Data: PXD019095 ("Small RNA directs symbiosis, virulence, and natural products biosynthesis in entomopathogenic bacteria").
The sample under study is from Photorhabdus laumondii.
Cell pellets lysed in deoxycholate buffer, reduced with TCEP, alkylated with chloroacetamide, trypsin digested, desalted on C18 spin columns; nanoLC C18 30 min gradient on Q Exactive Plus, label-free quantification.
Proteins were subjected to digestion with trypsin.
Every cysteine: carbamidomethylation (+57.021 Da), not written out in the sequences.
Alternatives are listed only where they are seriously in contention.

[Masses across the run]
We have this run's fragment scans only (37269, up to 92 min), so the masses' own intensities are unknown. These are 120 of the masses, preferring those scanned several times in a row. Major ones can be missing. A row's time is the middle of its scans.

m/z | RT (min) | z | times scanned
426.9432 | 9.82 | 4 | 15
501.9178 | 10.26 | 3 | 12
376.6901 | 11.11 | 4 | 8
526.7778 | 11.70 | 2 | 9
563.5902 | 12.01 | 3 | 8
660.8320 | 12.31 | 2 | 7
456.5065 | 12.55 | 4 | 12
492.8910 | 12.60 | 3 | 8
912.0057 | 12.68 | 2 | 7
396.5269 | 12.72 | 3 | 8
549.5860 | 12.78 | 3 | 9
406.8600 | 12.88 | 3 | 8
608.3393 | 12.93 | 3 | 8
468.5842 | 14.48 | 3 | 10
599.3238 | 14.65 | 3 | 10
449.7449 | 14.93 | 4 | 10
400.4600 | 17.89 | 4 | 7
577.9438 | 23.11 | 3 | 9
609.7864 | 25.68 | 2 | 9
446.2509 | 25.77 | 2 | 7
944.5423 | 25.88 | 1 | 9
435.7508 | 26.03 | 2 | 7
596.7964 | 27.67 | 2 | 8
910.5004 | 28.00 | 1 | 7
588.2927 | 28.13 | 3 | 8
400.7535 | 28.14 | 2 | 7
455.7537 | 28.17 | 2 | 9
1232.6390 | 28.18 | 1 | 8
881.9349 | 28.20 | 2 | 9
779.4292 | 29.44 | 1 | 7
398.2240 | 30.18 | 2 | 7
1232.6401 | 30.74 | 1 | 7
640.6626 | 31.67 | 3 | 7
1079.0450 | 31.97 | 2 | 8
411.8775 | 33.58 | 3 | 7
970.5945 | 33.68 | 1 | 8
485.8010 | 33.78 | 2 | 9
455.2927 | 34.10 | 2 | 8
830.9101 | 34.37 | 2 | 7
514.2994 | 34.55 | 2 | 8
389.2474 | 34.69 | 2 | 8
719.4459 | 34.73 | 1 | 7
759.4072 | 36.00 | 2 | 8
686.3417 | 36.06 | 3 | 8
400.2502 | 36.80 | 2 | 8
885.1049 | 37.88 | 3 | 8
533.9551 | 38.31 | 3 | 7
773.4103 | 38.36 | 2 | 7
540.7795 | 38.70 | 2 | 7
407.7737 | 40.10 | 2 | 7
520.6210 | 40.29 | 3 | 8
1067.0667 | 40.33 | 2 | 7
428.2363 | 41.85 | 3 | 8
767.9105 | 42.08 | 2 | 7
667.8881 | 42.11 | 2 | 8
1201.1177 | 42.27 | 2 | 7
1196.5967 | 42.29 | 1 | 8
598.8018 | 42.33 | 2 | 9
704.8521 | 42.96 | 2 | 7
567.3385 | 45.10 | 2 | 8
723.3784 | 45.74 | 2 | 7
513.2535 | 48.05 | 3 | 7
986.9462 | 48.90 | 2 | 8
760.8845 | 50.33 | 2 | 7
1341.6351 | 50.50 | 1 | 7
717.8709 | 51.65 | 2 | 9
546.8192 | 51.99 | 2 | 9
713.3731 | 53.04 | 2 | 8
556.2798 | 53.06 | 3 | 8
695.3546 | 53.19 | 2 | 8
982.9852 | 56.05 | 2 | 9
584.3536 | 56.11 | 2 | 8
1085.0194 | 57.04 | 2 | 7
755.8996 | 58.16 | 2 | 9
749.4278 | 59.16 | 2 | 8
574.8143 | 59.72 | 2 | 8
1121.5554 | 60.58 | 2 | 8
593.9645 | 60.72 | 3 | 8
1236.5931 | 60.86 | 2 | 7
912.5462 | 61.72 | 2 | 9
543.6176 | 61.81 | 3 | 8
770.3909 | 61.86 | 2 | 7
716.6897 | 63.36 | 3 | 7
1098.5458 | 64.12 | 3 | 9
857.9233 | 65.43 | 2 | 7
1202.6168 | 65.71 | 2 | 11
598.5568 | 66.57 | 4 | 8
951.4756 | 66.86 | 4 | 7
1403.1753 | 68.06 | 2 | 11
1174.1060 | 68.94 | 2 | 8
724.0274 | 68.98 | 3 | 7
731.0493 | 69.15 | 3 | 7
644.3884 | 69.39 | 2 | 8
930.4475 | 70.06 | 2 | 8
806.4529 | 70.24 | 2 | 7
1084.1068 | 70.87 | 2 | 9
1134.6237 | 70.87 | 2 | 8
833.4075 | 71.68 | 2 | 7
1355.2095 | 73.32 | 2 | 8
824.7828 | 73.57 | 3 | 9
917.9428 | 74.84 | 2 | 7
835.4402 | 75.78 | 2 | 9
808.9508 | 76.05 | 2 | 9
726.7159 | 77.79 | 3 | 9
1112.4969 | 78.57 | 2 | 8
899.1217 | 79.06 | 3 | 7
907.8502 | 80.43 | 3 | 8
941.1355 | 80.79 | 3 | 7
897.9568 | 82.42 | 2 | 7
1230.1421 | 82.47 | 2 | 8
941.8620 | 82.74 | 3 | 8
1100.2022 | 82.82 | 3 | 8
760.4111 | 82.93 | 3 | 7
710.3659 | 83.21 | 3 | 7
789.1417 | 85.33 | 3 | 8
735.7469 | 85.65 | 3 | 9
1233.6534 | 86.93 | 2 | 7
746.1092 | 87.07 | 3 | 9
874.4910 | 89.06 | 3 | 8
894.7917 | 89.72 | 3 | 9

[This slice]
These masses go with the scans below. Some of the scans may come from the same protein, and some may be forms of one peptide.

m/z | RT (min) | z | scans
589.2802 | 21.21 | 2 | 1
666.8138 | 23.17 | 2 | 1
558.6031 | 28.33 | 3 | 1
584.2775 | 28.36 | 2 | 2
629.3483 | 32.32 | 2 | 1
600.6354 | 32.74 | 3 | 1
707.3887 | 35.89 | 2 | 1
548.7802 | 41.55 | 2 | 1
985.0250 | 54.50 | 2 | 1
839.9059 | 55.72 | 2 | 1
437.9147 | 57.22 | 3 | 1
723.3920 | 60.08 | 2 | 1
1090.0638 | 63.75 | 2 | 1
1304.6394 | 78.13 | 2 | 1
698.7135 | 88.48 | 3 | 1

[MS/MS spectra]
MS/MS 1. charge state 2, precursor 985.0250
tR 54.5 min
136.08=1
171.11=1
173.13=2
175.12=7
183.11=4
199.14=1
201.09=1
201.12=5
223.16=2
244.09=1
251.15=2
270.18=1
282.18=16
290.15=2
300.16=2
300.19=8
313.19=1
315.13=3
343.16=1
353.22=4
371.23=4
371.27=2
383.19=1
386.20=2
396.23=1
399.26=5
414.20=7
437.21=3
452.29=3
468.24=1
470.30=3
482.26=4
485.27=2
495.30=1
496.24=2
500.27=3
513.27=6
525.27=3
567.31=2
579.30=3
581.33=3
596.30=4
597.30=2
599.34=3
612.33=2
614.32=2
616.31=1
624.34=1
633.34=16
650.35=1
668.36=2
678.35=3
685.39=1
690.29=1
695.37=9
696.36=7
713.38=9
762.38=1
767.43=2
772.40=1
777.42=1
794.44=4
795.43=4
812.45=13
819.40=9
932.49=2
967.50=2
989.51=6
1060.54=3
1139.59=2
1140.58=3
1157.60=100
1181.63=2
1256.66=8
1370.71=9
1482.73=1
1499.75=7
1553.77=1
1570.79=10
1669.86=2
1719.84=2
Peptide: VTVVAENVPAGLGEPVFDR
Assignment confidence: almost certain, 99%
Ion assignments: 171.11 = internal-VA, 173.13 = a2, 175.12 = y1, 183.11 = b2-H2O, 199.14 = internal-VV, 201.09 = internal-AE, 201.12 = b2, 244.09 = internal-EN, 270.18 = internal-VVA, 282.18 = b3-H2O, 290.15 = y2, 300.16 = internal-VAE, 300.19 = b3, 315.13 = internal-AEN, 343.16 = internal-ENV, 371.23 = internal-TVVA, 371.27 = a4, 383.19 = internal-GEPV, 396.23 = internal-PAGLG, 399.26 = b4, 414.20 = internal-VAEN, 437.21 = y3, 452.29 = b5-H2O, 470.30 = b5, 525.27 = internal-PAGLGE, 579.30 = y11^2, 581.33 = b6-H2O, 599.34 = b6, 616.31 = y5-NH3, 633.34 = y5, 685.39 = a7, 695.37 = b7-H2O, 696.36 = b7-H2O isotope, 713.38 = b7, 762.38 = y6, 794.44 = b8-H2O, 795.43 = b8-NH3, 812.45 = b8, 819.40 = y7, 932.49 = y8, 989.51 = y9, 1060.54 = y10, 1139.59 = y11-H2O, 1140.58 = y11-NH3, 1157.60 = y11, 1256.66 = y12, 1370.71 = y13, 1482.73 = y14-NH3, 1499.75 = y14, 1553.77 = y15-NH3, 1570.79 = y15, 1669.86 = y16

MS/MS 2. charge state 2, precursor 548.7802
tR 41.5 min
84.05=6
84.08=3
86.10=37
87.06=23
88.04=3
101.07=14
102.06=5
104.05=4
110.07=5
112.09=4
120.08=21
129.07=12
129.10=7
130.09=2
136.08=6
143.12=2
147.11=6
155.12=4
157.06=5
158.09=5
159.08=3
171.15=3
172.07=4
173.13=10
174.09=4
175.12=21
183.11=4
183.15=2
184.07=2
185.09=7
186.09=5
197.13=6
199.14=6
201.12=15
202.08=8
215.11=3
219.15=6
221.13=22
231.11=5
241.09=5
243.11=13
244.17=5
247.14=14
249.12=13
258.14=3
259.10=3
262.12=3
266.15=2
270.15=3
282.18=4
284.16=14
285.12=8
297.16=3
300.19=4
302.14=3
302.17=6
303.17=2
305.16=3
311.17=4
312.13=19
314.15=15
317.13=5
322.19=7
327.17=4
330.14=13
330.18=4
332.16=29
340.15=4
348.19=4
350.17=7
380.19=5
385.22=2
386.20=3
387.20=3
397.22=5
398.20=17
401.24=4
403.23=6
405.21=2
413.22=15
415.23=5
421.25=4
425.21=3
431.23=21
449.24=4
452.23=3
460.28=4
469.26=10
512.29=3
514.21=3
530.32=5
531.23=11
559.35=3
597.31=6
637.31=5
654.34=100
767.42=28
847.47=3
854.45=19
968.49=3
Peptide: AGNSIGQFFR
Assignment confidence: almost certain, 99%
Ion assignments: 84.05 = imm(Q-NH3), 86.10 = imm(L/I), 87.06 = imm(N), 101.07 = a2, 112.09 = imm(R-NH3), 120.08 = imm(F), 129.07 = b2, 158.09 = y1-NH3, 172.07 = internal-GN, 173.13 = internal-SI-CO, 174.09 = internal-NS-CO, 175.12 = y1, 183.11 = internal-SI-H2O, 184.07 = internal-NS-H2O, 186.09 = internal-GQ, 201.12 = internal-SI, 202.08 = internal-NS, 215.11 = a3, 241.09 = internal-GNS-H2O, 243.11 = b3, 258.14 = internal-SIG, 259.10 = internal-GNS, 305.16 = y2-NH3, 312.13 = b4-H2O, 322.19 = y2, 330.14 = b4, 386.20 = internal-SIGQ, 425.21 = b5-H2O, 452.23 = y3-NH3, 469.26 = y3, 597.31 = y4, 637.31 = y5-NH3, 654.34 = y5, 767.42 = y6, 854.45 = y7, 968.49 = y8

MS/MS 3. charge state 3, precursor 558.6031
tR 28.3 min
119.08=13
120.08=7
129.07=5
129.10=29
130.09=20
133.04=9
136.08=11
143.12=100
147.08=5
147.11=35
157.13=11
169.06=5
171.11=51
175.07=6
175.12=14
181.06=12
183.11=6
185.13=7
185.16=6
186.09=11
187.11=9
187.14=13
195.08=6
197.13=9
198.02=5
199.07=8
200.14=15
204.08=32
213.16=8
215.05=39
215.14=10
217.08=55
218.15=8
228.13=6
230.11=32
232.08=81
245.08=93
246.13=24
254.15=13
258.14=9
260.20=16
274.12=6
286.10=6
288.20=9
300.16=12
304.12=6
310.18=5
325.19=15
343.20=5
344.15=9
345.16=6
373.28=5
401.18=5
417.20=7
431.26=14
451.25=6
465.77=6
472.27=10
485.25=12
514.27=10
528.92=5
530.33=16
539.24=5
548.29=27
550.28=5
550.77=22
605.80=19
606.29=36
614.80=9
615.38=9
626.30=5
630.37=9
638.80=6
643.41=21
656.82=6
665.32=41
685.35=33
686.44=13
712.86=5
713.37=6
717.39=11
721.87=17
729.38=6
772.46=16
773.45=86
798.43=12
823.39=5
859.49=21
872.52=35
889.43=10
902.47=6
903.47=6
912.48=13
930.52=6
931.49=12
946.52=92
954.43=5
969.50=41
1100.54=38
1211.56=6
Peptide: ACLTQMGNIHCQLK
Assignment confidence: almost certain, 99%
Ion assignments: 129.10 = y1-H2O, 130.09 = y1-NH3, 133.04 = imm(C(cam)), 147.11 = y1, 204.08 = a2, 232.08 = b2, 260.20 = y2, 325.19 = internal-LTQ-H2O, 343.20 = internal-LTQ, 345.16 = b3, 485.25 = y8^2, 539.24 = internal-IHCQ, 548.29 = y4, 550.77 = y9^2, 606.29 = y10-NH3^2, 614.80 = y10^2, 656.82 = y11-NH3^2, 665.32 = y11^2, 685.35 = y5, 712.86 = y12-H2O^2, 713.37 = y12-H2O^2 isotope, 721.87 = y12^2, 798.43 = y6, 912.48 = y7, 969.50 = y8, 1100.54 = y9, 1211.56 = y10-NH3
Further peaks fit a co-eluting peptide: AVSSELVNVAK [z=2] - 171.11 = b2, 218.15 = y2, 258.14 = b3, 431.26 = y4, 530.33 = y5, 643.41 = y6, 772.46 = y7, 859.49 = y8, 946.52 = y9

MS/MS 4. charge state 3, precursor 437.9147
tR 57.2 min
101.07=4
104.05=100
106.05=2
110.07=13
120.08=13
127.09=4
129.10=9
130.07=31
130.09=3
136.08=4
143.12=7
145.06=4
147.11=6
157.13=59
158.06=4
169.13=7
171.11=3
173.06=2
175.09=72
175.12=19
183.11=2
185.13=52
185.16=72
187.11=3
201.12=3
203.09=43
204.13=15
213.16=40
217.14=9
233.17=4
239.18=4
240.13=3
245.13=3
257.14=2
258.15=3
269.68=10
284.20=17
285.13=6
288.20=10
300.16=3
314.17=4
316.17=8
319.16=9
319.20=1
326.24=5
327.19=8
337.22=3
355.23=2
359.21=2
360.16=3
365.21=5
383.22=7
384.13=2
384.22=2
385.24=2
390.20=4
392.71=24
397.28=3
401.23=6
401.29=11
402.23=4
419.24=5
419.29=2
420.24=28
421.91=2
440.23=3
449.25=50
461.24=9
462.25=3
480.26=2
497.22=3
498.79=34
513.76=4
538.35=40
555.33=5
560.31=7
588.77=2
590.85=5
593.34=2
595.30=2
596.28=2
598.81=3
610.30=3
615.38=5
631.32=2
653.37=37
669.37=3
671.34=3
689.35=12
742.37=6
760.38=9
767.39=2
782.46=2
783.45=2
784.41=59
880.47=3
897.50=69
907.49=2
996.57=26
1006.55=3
Peptide: MAIVLMDHLLR
Assignment confidence: almost certain, 99%
Ion assignments: 104.05 = imm(M), 110.07 = imm(H), 157.13 = internal-AI-CO, 175.09 = a2, 175.12 = y1, 185.13 = internal-AI, 185.16 = internal-IV-CO, 203.09 = b2, 213.16 = internal-IV, 217.14 = internal-LM-CO, 245.13 = internal-LM, 269.68 = y4^2, 284.20 = internal-AIV, 288.20 = y2, 316.17 = b3, 326.24 = internal-IVL, 327.19 = y5^2, 360.16 = internal-LMD, 384.13 = internal-MDH, 392.71 = y6^2, 397.28 = internal-AIVL, 401.29 = y3, 449.25 = y7^2, 497.22 = internal-LMDH, 498.79 = y8^2, 538.35 = y4, 555.33 = y9^2, 560.31 = b10-H2O^2, 590.85 = y10^2, 653.37 = y5, 767.39 = y6-NH3, 784.41 = y6, 880.47 = y7-NH3, 897.50 = y7, 996.57 = y8

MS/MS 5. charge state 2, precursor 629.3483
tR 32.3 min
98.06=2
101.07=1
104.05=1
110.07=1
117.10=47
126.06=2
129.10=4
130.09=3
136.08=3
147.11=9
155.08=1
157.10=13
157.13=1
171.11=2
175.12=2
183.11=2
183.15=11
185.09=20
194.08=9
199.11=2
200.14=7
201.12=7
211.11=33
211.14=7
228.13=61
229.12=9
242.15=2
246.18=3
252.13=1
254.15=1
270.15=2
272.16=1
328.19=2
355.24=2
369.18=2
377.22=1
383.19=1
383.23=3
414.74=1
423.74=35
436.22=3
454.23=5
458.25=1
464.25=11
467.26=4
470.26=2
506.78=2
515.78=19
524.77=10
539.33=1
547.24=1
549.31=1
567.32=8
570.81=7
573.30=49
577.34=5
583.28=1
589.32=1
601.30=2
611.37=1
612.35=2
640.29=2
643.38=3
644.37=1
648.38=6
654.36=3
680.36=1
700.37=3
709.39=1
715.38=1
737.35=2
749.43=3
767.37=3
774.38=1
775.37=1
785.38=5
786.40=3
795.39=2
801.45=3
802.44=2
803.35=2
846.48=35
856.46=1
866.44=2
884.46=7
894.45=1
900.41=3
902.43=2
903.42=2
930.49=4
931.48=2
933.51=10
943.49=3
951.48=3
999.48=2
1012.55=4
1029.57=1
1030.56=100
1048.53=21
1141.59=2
Peptide: VQPSPTAISMVK
Assignment confidence: almost certain, 99%
Ion assignments: 101.07 = imm(Q), 104.05 = imm(M), 129.10 = y1-H2O, 130.09 = y1-NH3, 147.11 = y1, 157.10 = internal-PS-CO, 171.11 = internal-PT-CO, 183.11 = internal-IS-H2O, 185.09 = internal-PS, 199.11 = internal-PT, 200.14 = a2, 201.12 = internal-IS, 211.11 = b2-NH3, 228.13 = b2, 246.18 = y2, 252.13 = internal-PTA-H2O, 254.15 = internal-AIS-H2O, 270.15 = internal-PTA, 272.16 = internal-AIS, 377.22 = y3, 383.19 = internal-PSPT, 383.23 = internal-PTAI, 414.74 = y8-H2O^2, 423.74 = y8^2, 454.23 = internal-PSPTA, 458.25 = y9-H2O^2, 464.25 = y4, 467.26 = y9^2, 470.26 = internal-PTAIS, 506.78 = y10-H2O^2, 515.78 = y10^2, 567.32 = internal-PSPTAI, 570.81 = y11-H2O^2, 577.34 = y5, 601.30 = internal-PTAISM, 648.38 = y6, 846.48 = y8, 933.51 = y9, 1030.56 = y10, 1141.59 = y11-NH3
Further peaks fit a co-eluting peptide: IPPGVDEAAYVK [z=2] - 211.14 = b2, 680.36 = y6, 795.39 = y7, 894.45 = y8, 951.48 = y9, 1048.53 = y10

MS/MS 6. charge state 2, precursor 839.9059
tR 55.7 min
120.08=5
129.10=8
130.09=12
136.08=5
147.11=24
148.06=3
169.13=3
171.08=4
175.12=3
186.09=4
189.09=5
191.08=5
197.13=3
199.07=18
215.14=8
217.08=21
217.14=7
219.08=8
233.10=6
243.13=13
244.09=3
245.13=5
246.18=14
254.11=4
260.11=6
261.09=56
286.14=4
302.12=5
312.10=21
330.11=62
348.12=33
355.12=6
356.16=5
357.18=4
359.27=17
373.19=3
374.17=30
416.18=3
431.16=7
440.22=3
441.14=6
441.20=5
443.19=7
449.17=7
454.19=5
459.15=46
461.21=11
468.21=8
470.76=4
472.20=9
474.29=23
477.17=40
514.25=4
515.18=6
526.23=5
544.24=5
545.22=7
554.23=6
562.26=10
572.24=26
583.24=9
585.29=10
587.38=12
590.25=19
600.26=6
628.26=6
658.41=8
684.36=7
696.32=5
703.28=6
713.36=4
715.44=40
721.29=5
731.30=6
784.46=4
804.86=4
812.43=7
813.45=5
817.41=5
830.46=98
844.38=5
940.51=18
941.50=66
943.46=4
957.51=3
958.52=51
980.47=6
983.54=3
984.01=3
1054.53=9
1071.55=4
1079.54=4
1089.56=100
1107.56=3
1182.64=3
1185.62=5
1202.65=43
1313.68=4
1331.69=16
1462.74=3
Peptide: ESMELMQN[+0.9840]GALDLVK
Assignment confidence: almost certain, 99%
Ion assignments: 129.10 = y1-H2O, 130.09 = y1-NH3, 147.11 = y1, 189.09 = a2, 191.08 = internal-SM-CO, 199.07 = b2-H2O, 215.14 = internal-EL-CO, 217.08 = b2, 217.14 = internal-LM-CO, 219.08 = internal-SM, 233.10 = internal-ME-CO, 243.13 = internal-EL, 244.09 = internal-QN[+0.9840], 245.13 = internal-LM, 246.18 = y2, 260.11 = internal-MQ, 261.09 = internal-ME, 330.11 = b3-H2O, 348.12 = b3, 356.16 = internal-MEL-H2O, 357.18 = internal-N[+0.9840]GAL, 359.27 = y3, 373.19 = internal-LMQ, 374.17 = internal-MEL, 449.17 = a4, 459.15 = b4-H2O, 461.21 = internal-SMEL, 470.76 = y9-H2O^2, 474.29 = y4, 477.17 = b4, 562.26 = a5, 572.24 = b5-H2O, 587.38 = y5, 590.25 = b5, 658.41 = y6, 703.28 = b6-H2O, 715.44 = y7, 721.29 = b6, 830.46 = y8, 940.51 = y9-H2O, 941.50 = y9-NH3, 958.52 = y9, 1071.55 = y10-H2O, 1089.56 = y10, 1185.62 = y11-NH3, 1202.65 = y11, 1313.68 = y12-H2O, 1331.69 = y12, 1462.74 = y13

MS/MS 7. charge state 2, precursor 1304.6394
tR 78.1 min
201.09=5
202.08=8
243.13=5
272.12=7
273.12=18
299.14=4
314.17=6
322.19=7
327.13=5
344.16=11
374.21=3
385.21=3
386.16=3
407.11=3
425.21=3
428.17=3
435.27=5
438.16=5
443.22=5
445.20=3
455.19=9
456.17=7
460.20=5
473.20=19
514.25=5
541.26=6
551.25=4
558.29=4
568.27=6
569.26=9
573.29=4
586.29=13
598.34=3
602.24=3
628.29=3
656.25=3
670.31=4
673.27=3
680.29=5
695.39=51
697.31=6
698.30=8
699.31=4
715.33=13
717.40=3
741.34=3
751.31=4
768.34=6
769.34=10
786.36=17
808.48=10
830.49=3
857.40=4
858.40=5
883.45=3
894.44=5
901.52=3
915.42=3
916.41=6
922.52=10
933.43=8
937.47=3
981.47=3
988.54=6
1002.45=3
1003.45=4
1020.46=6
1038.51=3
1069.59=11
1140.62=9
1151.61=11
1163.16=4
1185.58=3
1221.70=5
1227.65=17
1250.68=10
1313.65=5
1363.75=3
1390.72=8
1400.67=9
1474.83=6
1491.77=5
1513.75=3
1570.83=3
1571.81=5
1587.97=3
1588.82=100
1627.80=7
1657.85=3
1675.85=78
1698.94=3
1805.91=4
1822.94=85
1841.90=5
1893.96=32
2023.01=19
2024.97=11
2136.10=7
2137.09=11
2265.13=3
Peptide: SNAAELEAFSPTYSAFNLPYLFR
Assignment confidence: almost certain, 99%
Ion assignments: 201.09 = internal-AE, 202.08 = b2, 243.13 = internal-EL, 272.12 = internal-AAE, 273.12 = b3, 314.17 = internal-AEL, 322.19 = y2, 327.13 = b4-NH3, 344.16 = b4, 374.21 = internal-LPY, 385.21 = internal-AAEL, 386.16 = internal-NAAE, 435.27 = y3, 443.22 = internal-AELE, 445.20 = a5, 455.19 = b5-H2O, 456.17 = b5-NH3, 473.20 = b5, 558.29 = a6, 568.27 = b6-H2O, 569.26 = b6-NH3, 586.29 = b6, 598.34 = y4, 695.39 = y5, 698.30 = b7-NH3, 699.31 = b7-NH3 isotope, 715.33 = b7, 769.34 = b8-NH3, 786.36 = b8, 808.48 = y6, 915.42 = b9-H2O, 916.41 = b9-NH3, 922.52 = y7, 933.43 = b9, 1002.45 = b10-H2O, 1003.45 = b10-NH3, 1020.46 = b10, 1069.59 = y8, 1140.62 = y9, 1227.65 = y10, 1390.72 = y11, 1491.77 = y12, 1570.83 = y13-H2O, 1571.81 = y13-NH3, 1588.82 = y13, 1657.85 = y14-H2O, 1675.85 = y14, 1805.91 = y15-NH3, 1822.94 = y15, 1893.96 = y16, 2023.01 = y17, 2136.10 = y18, 2137.09 = y18 isotope, 2265.13 = y19

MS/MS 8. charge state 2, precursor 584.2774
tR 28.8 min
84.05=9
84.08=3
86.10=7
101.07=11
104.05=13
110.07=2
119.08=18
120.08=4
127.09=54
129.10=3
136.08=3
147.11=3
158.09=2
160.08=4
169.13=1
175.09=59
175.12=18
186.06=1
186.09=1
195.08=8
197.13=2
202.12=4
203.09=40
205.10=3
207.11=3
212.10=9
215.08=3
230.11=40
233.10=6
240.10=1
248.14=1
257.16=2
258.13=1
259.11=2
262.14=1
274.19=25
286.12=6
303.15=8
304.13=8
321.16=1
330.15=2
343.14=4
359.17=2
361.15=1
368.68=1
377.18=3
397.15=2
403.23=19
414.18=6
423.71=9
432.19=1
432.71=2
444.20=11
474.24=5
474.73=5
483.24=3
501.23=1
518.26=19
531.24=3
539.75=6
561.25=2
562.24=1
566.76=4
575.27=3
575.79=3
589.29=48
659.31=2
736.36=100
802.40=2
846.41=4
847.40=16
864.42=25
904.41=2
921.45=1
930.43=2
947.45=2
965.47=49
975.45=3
Peptide: AMTQFADEVR
Assignment confidence: almost certain, 99%
Ion assignments: 84.05 = imm(E-H2O), 101.07 = imm(Q), 104.05 = imm(M), 120.08 = imm(F), 158.09 = y1-NH3, 175.09 = a2, 175.12 = y1, 202.12 = internal-TQ-CO, 203.09 = b2, 205.10 = internal-MT-CO, 212.10 = internal-TQ-H2O, 215.08 = internal-MT-H2O, 230.11 = internal-TQ, 233.10 = internal-MT, 257.16 = y2-NH3, 274.19 = y2, 286.12 = b3-H2O, 304.13 = b3, 343.14 = internal-MTQ-H2O, 359.17 = internal-TQF-H2O, 361.15 = internal-MTQ, 368.68 = y6^2, 377.18 = internal-TQF, 403.23 = y3, 414.18 = b4-H2O, 423.71 = y7-H2O^2, 432.19 = b4, 432.71 = y7^2, 474.24 = y8-H2O^2, 474.73 = y8-NH3^2, 483.24 = y8^2, 501.23 = y4-NH3, 518.26 = y4, 539.75 = y9-H2O^2, 561.25 = b5-H2O, 575.27 = precursor-H2O^2, 589.29 = y5, 736.36 = y6, 846.41 = y7-H2O, 847.40 = y7-NH3, 864.42 = y7, 947.45 = y8-H2O, 965.47 = y8

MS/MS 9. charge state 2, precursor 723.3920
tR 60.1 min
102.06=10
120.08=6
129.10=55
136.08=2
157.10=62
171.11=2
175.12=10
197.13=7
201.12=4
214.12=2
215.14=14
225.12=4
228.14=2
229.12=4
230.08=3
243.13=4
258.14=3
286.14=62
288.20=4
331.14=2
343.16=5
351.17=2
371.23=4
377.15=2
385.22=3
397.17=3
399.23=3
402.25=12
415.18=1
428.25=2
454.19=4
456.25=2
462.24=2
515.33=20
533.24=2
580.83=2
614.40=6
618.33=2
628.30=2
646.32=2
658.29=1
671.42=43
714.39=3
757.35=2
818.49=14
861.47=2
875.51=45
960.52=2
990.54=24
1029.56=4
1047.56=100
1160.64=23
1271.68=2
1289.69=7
Peptide: GVEIGDGFGVINLR
Assignment confidence: almost certain, 99%
Ion assignments: 102.06 = imm(E), 120.08 = imm(F), 129.10 = a2, 157.10 = b2, 171.11 = internal-IG, 175.12 = y1, 201.12 = internal-VE-CO, 215.14 = internal-EI-CO, 225.12 = internal-EI-H2O, 228.14 = internal-IN, 229.12 = internal-VE, 230.08 = internal-GDG, 243.13 = internal-EI, 258.14 = a3, 286.14 = b3, 288.20 = y2, 343.16 = internal-IGDG, 371.23 = a4, 377.15 = internal-GDGF, 385.22 = y3-NH3, 399.23 = b4, 402.25 = y3, 415.18 = internal-EIGD, 428.25 = a5, 456.25 = b5, 515.33 = y4, 580.83 = y11^2, 614.40 = y5, 671.42 = y6, 714.39 = precursor-H2O^2, 757.35 = b8-H2O, 818.49 = y7, 875.51 = y8, 990.54 = y9, 1029.56 = y10-H2O, 1047.56 = y10, 1160.64 = y11, 1271.68 = b13, 1289.69 = y12

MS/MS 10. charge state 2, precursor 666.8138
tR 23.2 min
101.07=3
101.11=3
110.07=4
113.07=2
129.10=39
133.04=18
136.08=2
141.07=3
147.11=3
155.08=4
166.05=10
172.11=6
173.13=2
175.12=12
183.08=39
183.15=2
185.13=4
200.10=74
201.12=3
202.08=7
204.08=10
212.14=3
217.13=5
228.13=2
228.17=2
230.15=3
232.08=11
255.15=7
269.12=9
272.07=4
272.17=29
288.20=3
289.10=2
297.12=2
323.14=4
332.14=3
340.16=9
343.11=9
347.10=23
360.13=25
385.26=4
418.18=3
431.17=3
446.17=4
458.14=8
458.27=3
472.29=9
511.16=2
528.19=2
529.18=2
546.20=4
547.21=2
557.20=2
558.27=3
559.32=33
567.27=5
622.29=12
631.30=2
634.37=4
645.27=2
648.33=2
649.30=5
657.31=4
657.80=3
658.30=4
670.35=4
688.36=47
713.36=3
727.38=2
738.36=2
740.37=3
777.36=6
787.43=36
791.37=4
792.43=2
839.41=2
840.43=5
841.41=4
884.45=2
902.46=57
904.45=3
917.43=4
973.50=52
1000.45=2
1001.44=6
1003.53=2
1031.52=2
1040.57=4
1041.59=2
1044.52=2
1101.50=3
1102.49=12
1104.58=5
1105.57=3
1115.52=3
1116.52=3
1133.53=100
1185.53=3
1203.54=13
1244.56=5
Peptide: AQCADVESSLPR
Assignment confidence: almost certain, 99%
Ion assignments: 101.07 = imm(Q), 133.04 = imm(C(cam)), 172.11 = a2, 173.13 = internal-SL-CO, 175.12 = y1, 183.08 = b2-NH3, 200.10 = b2, 201.12 = internal-SL, 204.08 = internal-CA-CO, 232.08 = internal-CA, 255.15 = y2-NH3, 272.17 = y2, 289.10 = internal-QC, 332.14 = a3, 343.11 = b3-NH3, 347.10 = internal-CAD, 360.13 = b3, 385.26 = y3, 431.17 = b4, 446.17 = internal-CADV, 472.29 = y4, 528.19 = b5-H2O, 546.20 = b5, 547.21 = b5 isotope, 558.27 = y10-H2O^2, 559.32 = y5, 567.27 = y10^2, 622.29 = y11-H2O^2, 631.30 = y11^2, 645.27 = b6, 657.80 = precursor-H2O^2, 658.30 = precursor-NH3^2, 670.35 = y6-H2O, 688.36 = y6, 787.43 = y7, 884.45 = y8-H2O, 902.46 = y8, 973.50 = y9, 1115.52 = y10-H2O, 1116.52 = y10-H2O isotope, 1133.53 = y10, 1244.56 = y11-NH3

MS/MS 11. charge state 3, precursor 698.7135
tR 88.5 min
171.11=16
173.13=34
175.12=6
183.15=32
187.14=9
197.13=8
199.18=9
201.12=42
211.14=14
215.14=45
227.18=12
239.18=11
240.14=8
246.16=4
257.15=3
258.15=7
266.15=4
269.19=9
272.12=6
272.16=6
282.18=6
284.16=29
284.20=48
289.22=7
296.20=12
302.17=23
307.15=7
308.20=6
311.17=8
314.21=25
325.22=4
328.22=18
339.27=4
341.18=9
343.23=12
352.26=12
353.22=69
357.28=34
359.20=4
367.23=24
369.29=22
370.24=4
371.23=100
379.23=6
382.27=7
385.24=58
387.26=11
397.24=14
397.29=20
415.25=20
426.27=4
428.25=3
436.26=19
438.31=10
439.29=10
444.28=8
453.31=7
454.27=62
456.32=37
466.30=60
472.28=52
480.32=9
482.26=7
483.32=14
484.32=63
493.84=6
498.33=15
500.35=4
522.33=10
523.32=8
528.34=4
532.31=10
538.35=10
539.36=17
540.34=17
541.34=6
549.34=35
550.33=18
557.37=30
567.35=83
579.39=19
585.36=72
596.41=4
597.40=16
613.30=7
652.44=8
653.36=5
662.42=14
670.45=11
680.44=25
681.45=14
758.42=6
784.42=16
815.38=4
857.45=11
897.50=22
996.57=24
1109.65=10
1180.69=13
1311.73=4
Against scan 4, the neutral mass is about 782.40 Da heavier. Shared peaks include scan 4's y1, y4, y6, y7 and y8.
Peptide: AVPIAEAMMAIVLMDHLLR
Assignment confidence: highly likely, 90%
Ion assignments: 171.11 = b2, 175.12 = y1, 538.35 = y4, 784.42 = y6, 857.45 = y15^2, 897.50 = y7, 996.57 = y8, 1109.65 = y9, 1180.69 = y10, 1311.73 = y11

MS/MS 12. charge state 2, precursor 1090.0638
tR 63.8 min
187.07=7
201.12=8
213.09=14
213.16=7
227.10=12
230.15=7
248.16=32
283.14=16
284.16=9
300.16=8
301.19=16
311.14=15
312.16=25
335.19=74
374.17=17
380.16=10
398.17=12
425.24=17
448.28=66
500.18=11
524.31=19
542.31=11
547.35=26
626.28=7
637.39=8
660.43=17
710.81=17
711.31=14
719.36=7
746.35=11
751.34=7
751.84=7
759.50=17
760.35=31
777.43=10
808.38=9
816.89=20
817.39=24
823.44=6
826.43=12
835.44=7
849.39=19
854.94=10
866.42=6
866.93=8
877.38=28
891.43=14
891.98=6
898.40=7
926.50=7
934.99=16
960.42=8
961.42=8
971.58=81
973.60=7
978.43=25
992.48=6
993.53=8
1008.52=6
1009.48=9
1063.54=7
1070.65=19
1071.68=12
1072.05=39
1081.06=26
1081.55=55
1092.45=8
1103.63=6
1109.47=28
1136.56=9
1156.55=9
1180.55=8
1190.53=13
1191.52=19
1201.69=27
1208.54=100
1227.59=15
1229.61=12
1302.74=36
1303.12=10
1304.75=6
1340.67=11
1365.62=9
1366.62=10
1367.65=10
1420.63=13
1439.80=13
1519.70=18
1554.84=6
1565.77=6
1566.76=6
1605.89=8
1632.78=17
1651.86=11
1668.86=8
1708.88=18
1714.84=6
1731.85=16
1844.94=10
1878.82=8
Peptide: YFSLDNHTMVPDVLVISTK
Assignment confidence: almost certain, 99%
Ion assignments: 201.12 = internal-SL, 213.09 = internal-PD, 213.16 = internal-VL, 230.15 = y2-H2O, 248.16 = y2, 283.14 = a2, 311.14 = b2, 312.16 = internal-VPD, 335.19 = y3, 380.16 = b3-H2O, 398.17 = b3, 425.24 = internal-PDVL, 448.28 = y4, 524.31 = internal-PDVLV, 547.35 = y5, 626.28 = b5, 637.39 = internal-PDVLVI, 660.43 = y6, 710.81 = b12^2, 711.31 = b12^2 isotope, 751.34 = b13-H2O^2, 751.84 = b13-NH3^2, 759.50 = y7, 760.35 = b13^2, 777.43 = y14^2, 808.38 = b14-NH3^2, 816.89 = b14^2, 817.39 = b14^2 isotope, 849.39 = a7, 866.42 = b15^2, 866.93 = b15^2 isotope, 877.38 = b7, 934.99 = y17^2, 960.42 = b8-H2O, 961.42 = b8-H2O isotope, 971.58 = y9, 978.43 = b8, 1008.52 = y18^2, 1070.65 = y10, 1081.06 = precursor-H2O^2, 1081.55 = precursor-NH3^2, 1092.45 = b9-NH3, 1109.47 = b9, 1180.55 = a10, 1190.53 = b10-H2O, 1191.52 = b10-NH3, 1201.69 = y11, 1208.54 = b10, 1302.74 = y12, 1420.63 = b12, 1439.80 = y13, 1519.70 = b13, 1632.78 = b14, 1668.86 = y15, 1731.85 = b15, 1844.94 = b16

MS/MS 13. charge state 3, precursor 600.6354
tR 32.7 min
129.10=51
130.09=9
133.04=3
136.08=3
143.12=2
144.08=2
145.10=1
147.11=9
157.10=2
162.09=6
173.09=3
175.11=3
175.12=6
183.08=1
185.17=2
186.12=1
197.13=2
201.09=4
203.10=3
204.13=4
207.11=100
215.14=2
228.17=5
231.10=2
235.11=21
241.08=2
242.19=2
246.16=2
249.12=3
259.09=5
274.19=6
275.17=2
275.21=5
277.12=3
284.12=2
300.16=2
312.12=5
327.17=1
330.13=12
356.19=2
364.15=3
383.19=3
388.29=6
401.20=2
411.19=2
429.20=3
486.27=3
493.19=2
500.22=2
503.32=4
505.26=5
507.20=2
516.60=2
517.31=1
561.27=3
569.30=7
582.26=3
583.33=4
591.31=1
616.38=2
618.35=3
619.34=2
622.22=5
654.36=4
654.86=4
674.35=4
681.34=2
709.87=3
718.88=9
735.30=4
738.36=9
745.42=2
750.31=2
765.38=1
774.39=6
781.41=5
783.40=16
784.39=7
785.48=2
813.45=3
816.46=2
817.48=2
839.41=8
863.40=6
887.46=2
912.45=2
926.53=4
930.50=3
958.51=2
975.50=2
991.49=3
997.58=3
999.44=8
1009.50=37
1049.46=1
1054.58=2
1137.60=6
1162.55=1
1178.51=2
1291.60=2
Peptide: SFEEAVKPMYDDIKK
Assignment confidence: almost certain, 99%
Ion assignments: 129.10 = y1-H2O, 130.09 = y1-NH3, 136.08 = imm(Y), 147.11 = y1, 173.09 = internal-EA-CO, 183.08 = internal-EA-H2O, 201.09 = internal-EA, 207.11 = a2, 228.17 = internal-VK, 231.10 = internal-EE-CO, 235.11 = b2, 241.08 = internal-EE-H2O, 242.19 = internal-IK, 249.12 = internal-FE-CO, 259.09 = internal-EE, 275.21 = y2, 277.12 = internal-FE, 300.16 = internal-EAV, 312.12 = internal-EEA-H2O, 330.13 = internal-EEA, 364.15 = b3, 388.29 = y3, 429.20 = internal-EEAV, 493.19 = b4, 503.32 = y4, 505.26 = y8^2, 507.20 = internal-PMYD, 569.30 = y9^2, 618.35 = y5, 619.34 = y5 isotope, 622.22 = internal-PMYDD, 654.36 = y11^2, 654.86 = y11^2 isotope, 709.87 = y12-H2O^2, 718.88 = y12^2, 735.30 = internal-PMYDDI, 781.41 = y6, 783.40 = y13^2, 912.45 = y7, 991.49 = y8-H2O, 1009.50 = y8, 1137.60 = y9

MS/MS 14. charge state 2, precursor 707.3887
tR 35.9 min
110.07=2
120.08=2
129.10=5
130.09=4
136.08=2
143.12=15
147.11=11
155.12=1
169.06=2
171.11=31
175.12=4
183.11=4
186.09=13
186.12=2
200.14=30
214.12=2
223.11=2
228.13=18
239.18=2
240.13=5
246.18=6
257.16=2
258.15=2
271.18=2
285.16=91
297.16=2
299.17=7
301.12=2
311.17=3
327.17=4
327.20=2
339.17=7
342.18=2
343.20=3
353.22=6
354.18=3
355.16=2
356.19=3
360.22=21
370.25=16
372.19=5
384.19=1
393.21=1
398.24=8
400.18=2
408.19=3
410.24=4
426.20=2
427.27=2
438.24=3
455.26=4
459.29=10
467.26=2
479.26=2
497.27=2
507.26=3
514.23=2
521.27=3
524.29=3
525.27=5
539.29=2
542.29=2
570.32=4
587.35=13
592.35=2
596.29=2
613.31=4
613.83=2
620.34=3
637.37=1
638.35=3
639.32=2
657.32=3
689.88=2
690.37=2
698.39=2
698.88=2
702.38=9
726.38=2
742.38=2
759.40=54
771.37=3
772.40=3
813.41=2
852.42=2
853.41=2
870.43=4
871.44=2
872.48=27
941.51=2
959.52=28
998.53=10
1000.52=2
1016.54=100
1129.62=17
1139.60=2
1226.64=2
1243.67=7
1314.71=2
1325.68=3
Peptide: VANLGSLGDQVNVK
Assignment confidence: highly likely, 90%
Ion assignments: 129.10 = y1-H2O, 130.09 = y1-NH3, 143.12 = a2, 147.11 = y1, 171.11 = b2, 186.09 = internal-AN, 186.12 = internal-VN-CO, 200.14 = internal-NL-CO, 214.12 = internal-VN, 228.13 = internal-NL, 240.13 = internal-LGS-H2O, 246.18 = y2, 257.16 = a3, 258.15 = internal-LGS, 285.16 = b3, 299.17 = internal-ANL, 301.12 = internal-GDQ, 342.18 = internal-QVN, 343.20 = y3-NH3, 356.19 = internal-ANLG, 360.22 = y3, 370.25 = a4, 372.19 = internal-NLGS, 398.24 = b4, 400.18 = internal-GDQV, 427.27 = a5, 438.24 = b5-NH3, 455.26 = b5, 459.29 = y4, 524.29 = b6-H2O, 525.27 = b6-NH3, 542.29 = b6, 570.32 = y5-NH3, 587.35 = y5, 613.83 = y12-NH3^2, 637.37 = b7-H2O, 638.35 = b7-NH3, 698.39 = precursor-H2O^2, 698.88 = precursor-NH3^2, 702.38 = y6, 759.40 = y7, 872.48 = y8, 941.51 = y9-H2O, 959.52 = y9, 998.53 = y10-H2O, 1016.54 = y10, 1129.62 = y11, 1226.64 = y12-NH3, 1243.67 = y12, 1314.71 = y13

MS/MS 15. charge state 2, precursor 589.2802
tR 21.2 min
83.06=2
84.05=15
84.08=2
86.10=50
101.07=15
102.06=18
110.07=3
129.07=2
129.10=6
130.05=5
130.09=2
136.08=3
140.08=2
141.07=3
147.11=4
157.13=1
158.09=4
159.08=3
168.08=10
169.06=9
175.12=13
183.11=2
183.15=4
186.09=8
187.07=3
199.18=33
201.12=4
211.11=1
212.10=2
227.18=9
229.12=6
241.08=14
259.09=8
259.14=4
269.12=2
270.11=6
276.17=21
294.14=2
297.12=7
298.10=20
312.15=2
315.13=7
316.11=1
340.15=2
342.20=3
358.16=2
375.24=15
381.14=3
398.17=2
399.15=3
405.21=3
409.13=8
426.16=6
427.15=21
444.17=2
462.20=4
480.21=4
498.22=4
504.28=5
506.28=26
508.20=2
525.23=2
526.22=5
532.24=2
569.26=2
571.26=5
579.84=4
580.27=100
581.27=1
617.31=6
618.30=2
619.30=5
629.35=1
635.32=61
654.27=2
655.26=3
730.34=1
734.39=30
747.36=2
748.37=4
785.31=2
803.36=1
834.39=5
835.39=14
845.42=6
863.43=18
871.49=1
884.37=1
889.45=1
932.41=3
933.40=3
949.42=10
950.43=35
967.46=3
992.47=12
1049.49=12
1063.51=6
Peptide: QGEEVEMVTR
Assignment confidence: almost certain, 99%
Ion assignments: 84.05 = imm(E-H2O), 101.07 = a1, 102.06 = imm(E), 158.09 = a2, 159.08 = internal-GE-CO, 168.08 = b2-H2O, 169.06 = b2-NH3, 175.12 = y1, 183.11 = internal-VT-H2O, 186.09 = b2, 187.07 = internal-GE, 201.12 = internal-VT, 211.11 = internal-EV-H2O, 229.12 = internal-EV, 241.08 = internal-EE-H2O, 259.09 = internal-EE, 259.14 = y2-NH3, 276.17 = y2, 297.12 = b3-H2O, 298.10 = b3-NH3, 315.13 = b3, 316.11 = internal-GEE, 340.15 = internal-EEV-H2O, 358.16 = internal-EEV, 375.24 = y3, 426.16 = b4-H2O, 427.15 = b4-NH3, 444.17 = b4, 506.28 = y4, 526.22 = b5-NH3, 580.27 = precursor-H2O^2, 617.31 = y5-H2O, 618.30 = y5-H2O isotope, 635.32 = y5, 654.27 = b6-H2O, 655.26 = b6-NH3, 734.39 = y6, 785.31 = b7-H2O, 845.42 = y7-H2O, 863.43 = y7, 884.37 = b8-H2O, 992.47 = y8, 1049.49 = y9

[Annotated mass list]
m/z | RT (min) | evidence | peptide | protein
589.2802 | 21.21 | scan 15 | QGEEVEMVTR | aroC
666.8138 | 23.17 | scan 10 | AQCADVESSLPR | aroC
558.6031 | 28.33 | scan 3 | ACLTQMGNIHCQLK | aroC
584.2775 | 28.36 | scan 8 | AMTQFADEVR | DctP family TRAP transporter solute-binding subunit (A0A6L9JQ98)
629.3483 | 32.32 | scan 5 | VQPSPTAISMVK | DctP family TRAP transporter solute-binding subunit (A0A6L9JQ98)
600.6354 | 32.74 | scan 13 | SFEEAVKPMYDDIKK | DctP family TRAP transporter solute-binding subunit (A0A6L9JQ98)
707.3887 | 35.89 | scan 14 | VANLGSLGDQVNVK | -
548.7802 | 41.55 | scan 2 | AGNSIGQFFR | aroC
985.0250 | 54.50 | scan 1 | VTVVAENVPAGLGEPVFDR | aroC
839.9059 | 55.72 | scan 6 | ESMELMQN[+0.9840]GALDLVK | DctP family TRAP transporter solute-binding subunit (A0A6L9JQ98)
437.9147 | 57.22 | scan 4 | MAIVLMDHLLR | aroC
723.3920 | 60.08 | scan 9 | GVEIGDGFGVINLR | aroC
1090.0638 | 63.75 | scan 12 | YFSLDNHTMVPDVLVISTK | DctP family TRAP transporter solute-binding subunit (A0A6L9JQ98)
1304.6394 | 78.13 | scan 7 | SNAAELEAFSPTYSAFNLPYLFR | DctP family TRAP transporter solute-binding subunit (A0A6L9JQ98)
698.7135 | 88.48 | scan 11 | AVPIAEAMMAIVLMDHLLR | aroC

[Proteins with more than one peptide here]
- Scans 1, 2, 3, 4, 9, 10, 11 and 15: 8 peptides of Chorismate synthase (aroC, Q7N299). These scans cover residues 2-11, 155-168, 207-225, 242-255, 308-317, 328-346 and 349-360 of its 361 residues.
- Scans 5, 6, 7, 8, 12 and 13: 6 peptides of DctP family TRAP transporter solute-binding subunit (GPY51_14240, A0A6L9JQ98). These scans cover residues 44-53, 75-112, 170-181, 225-243 and 296-310 of its 326 residues.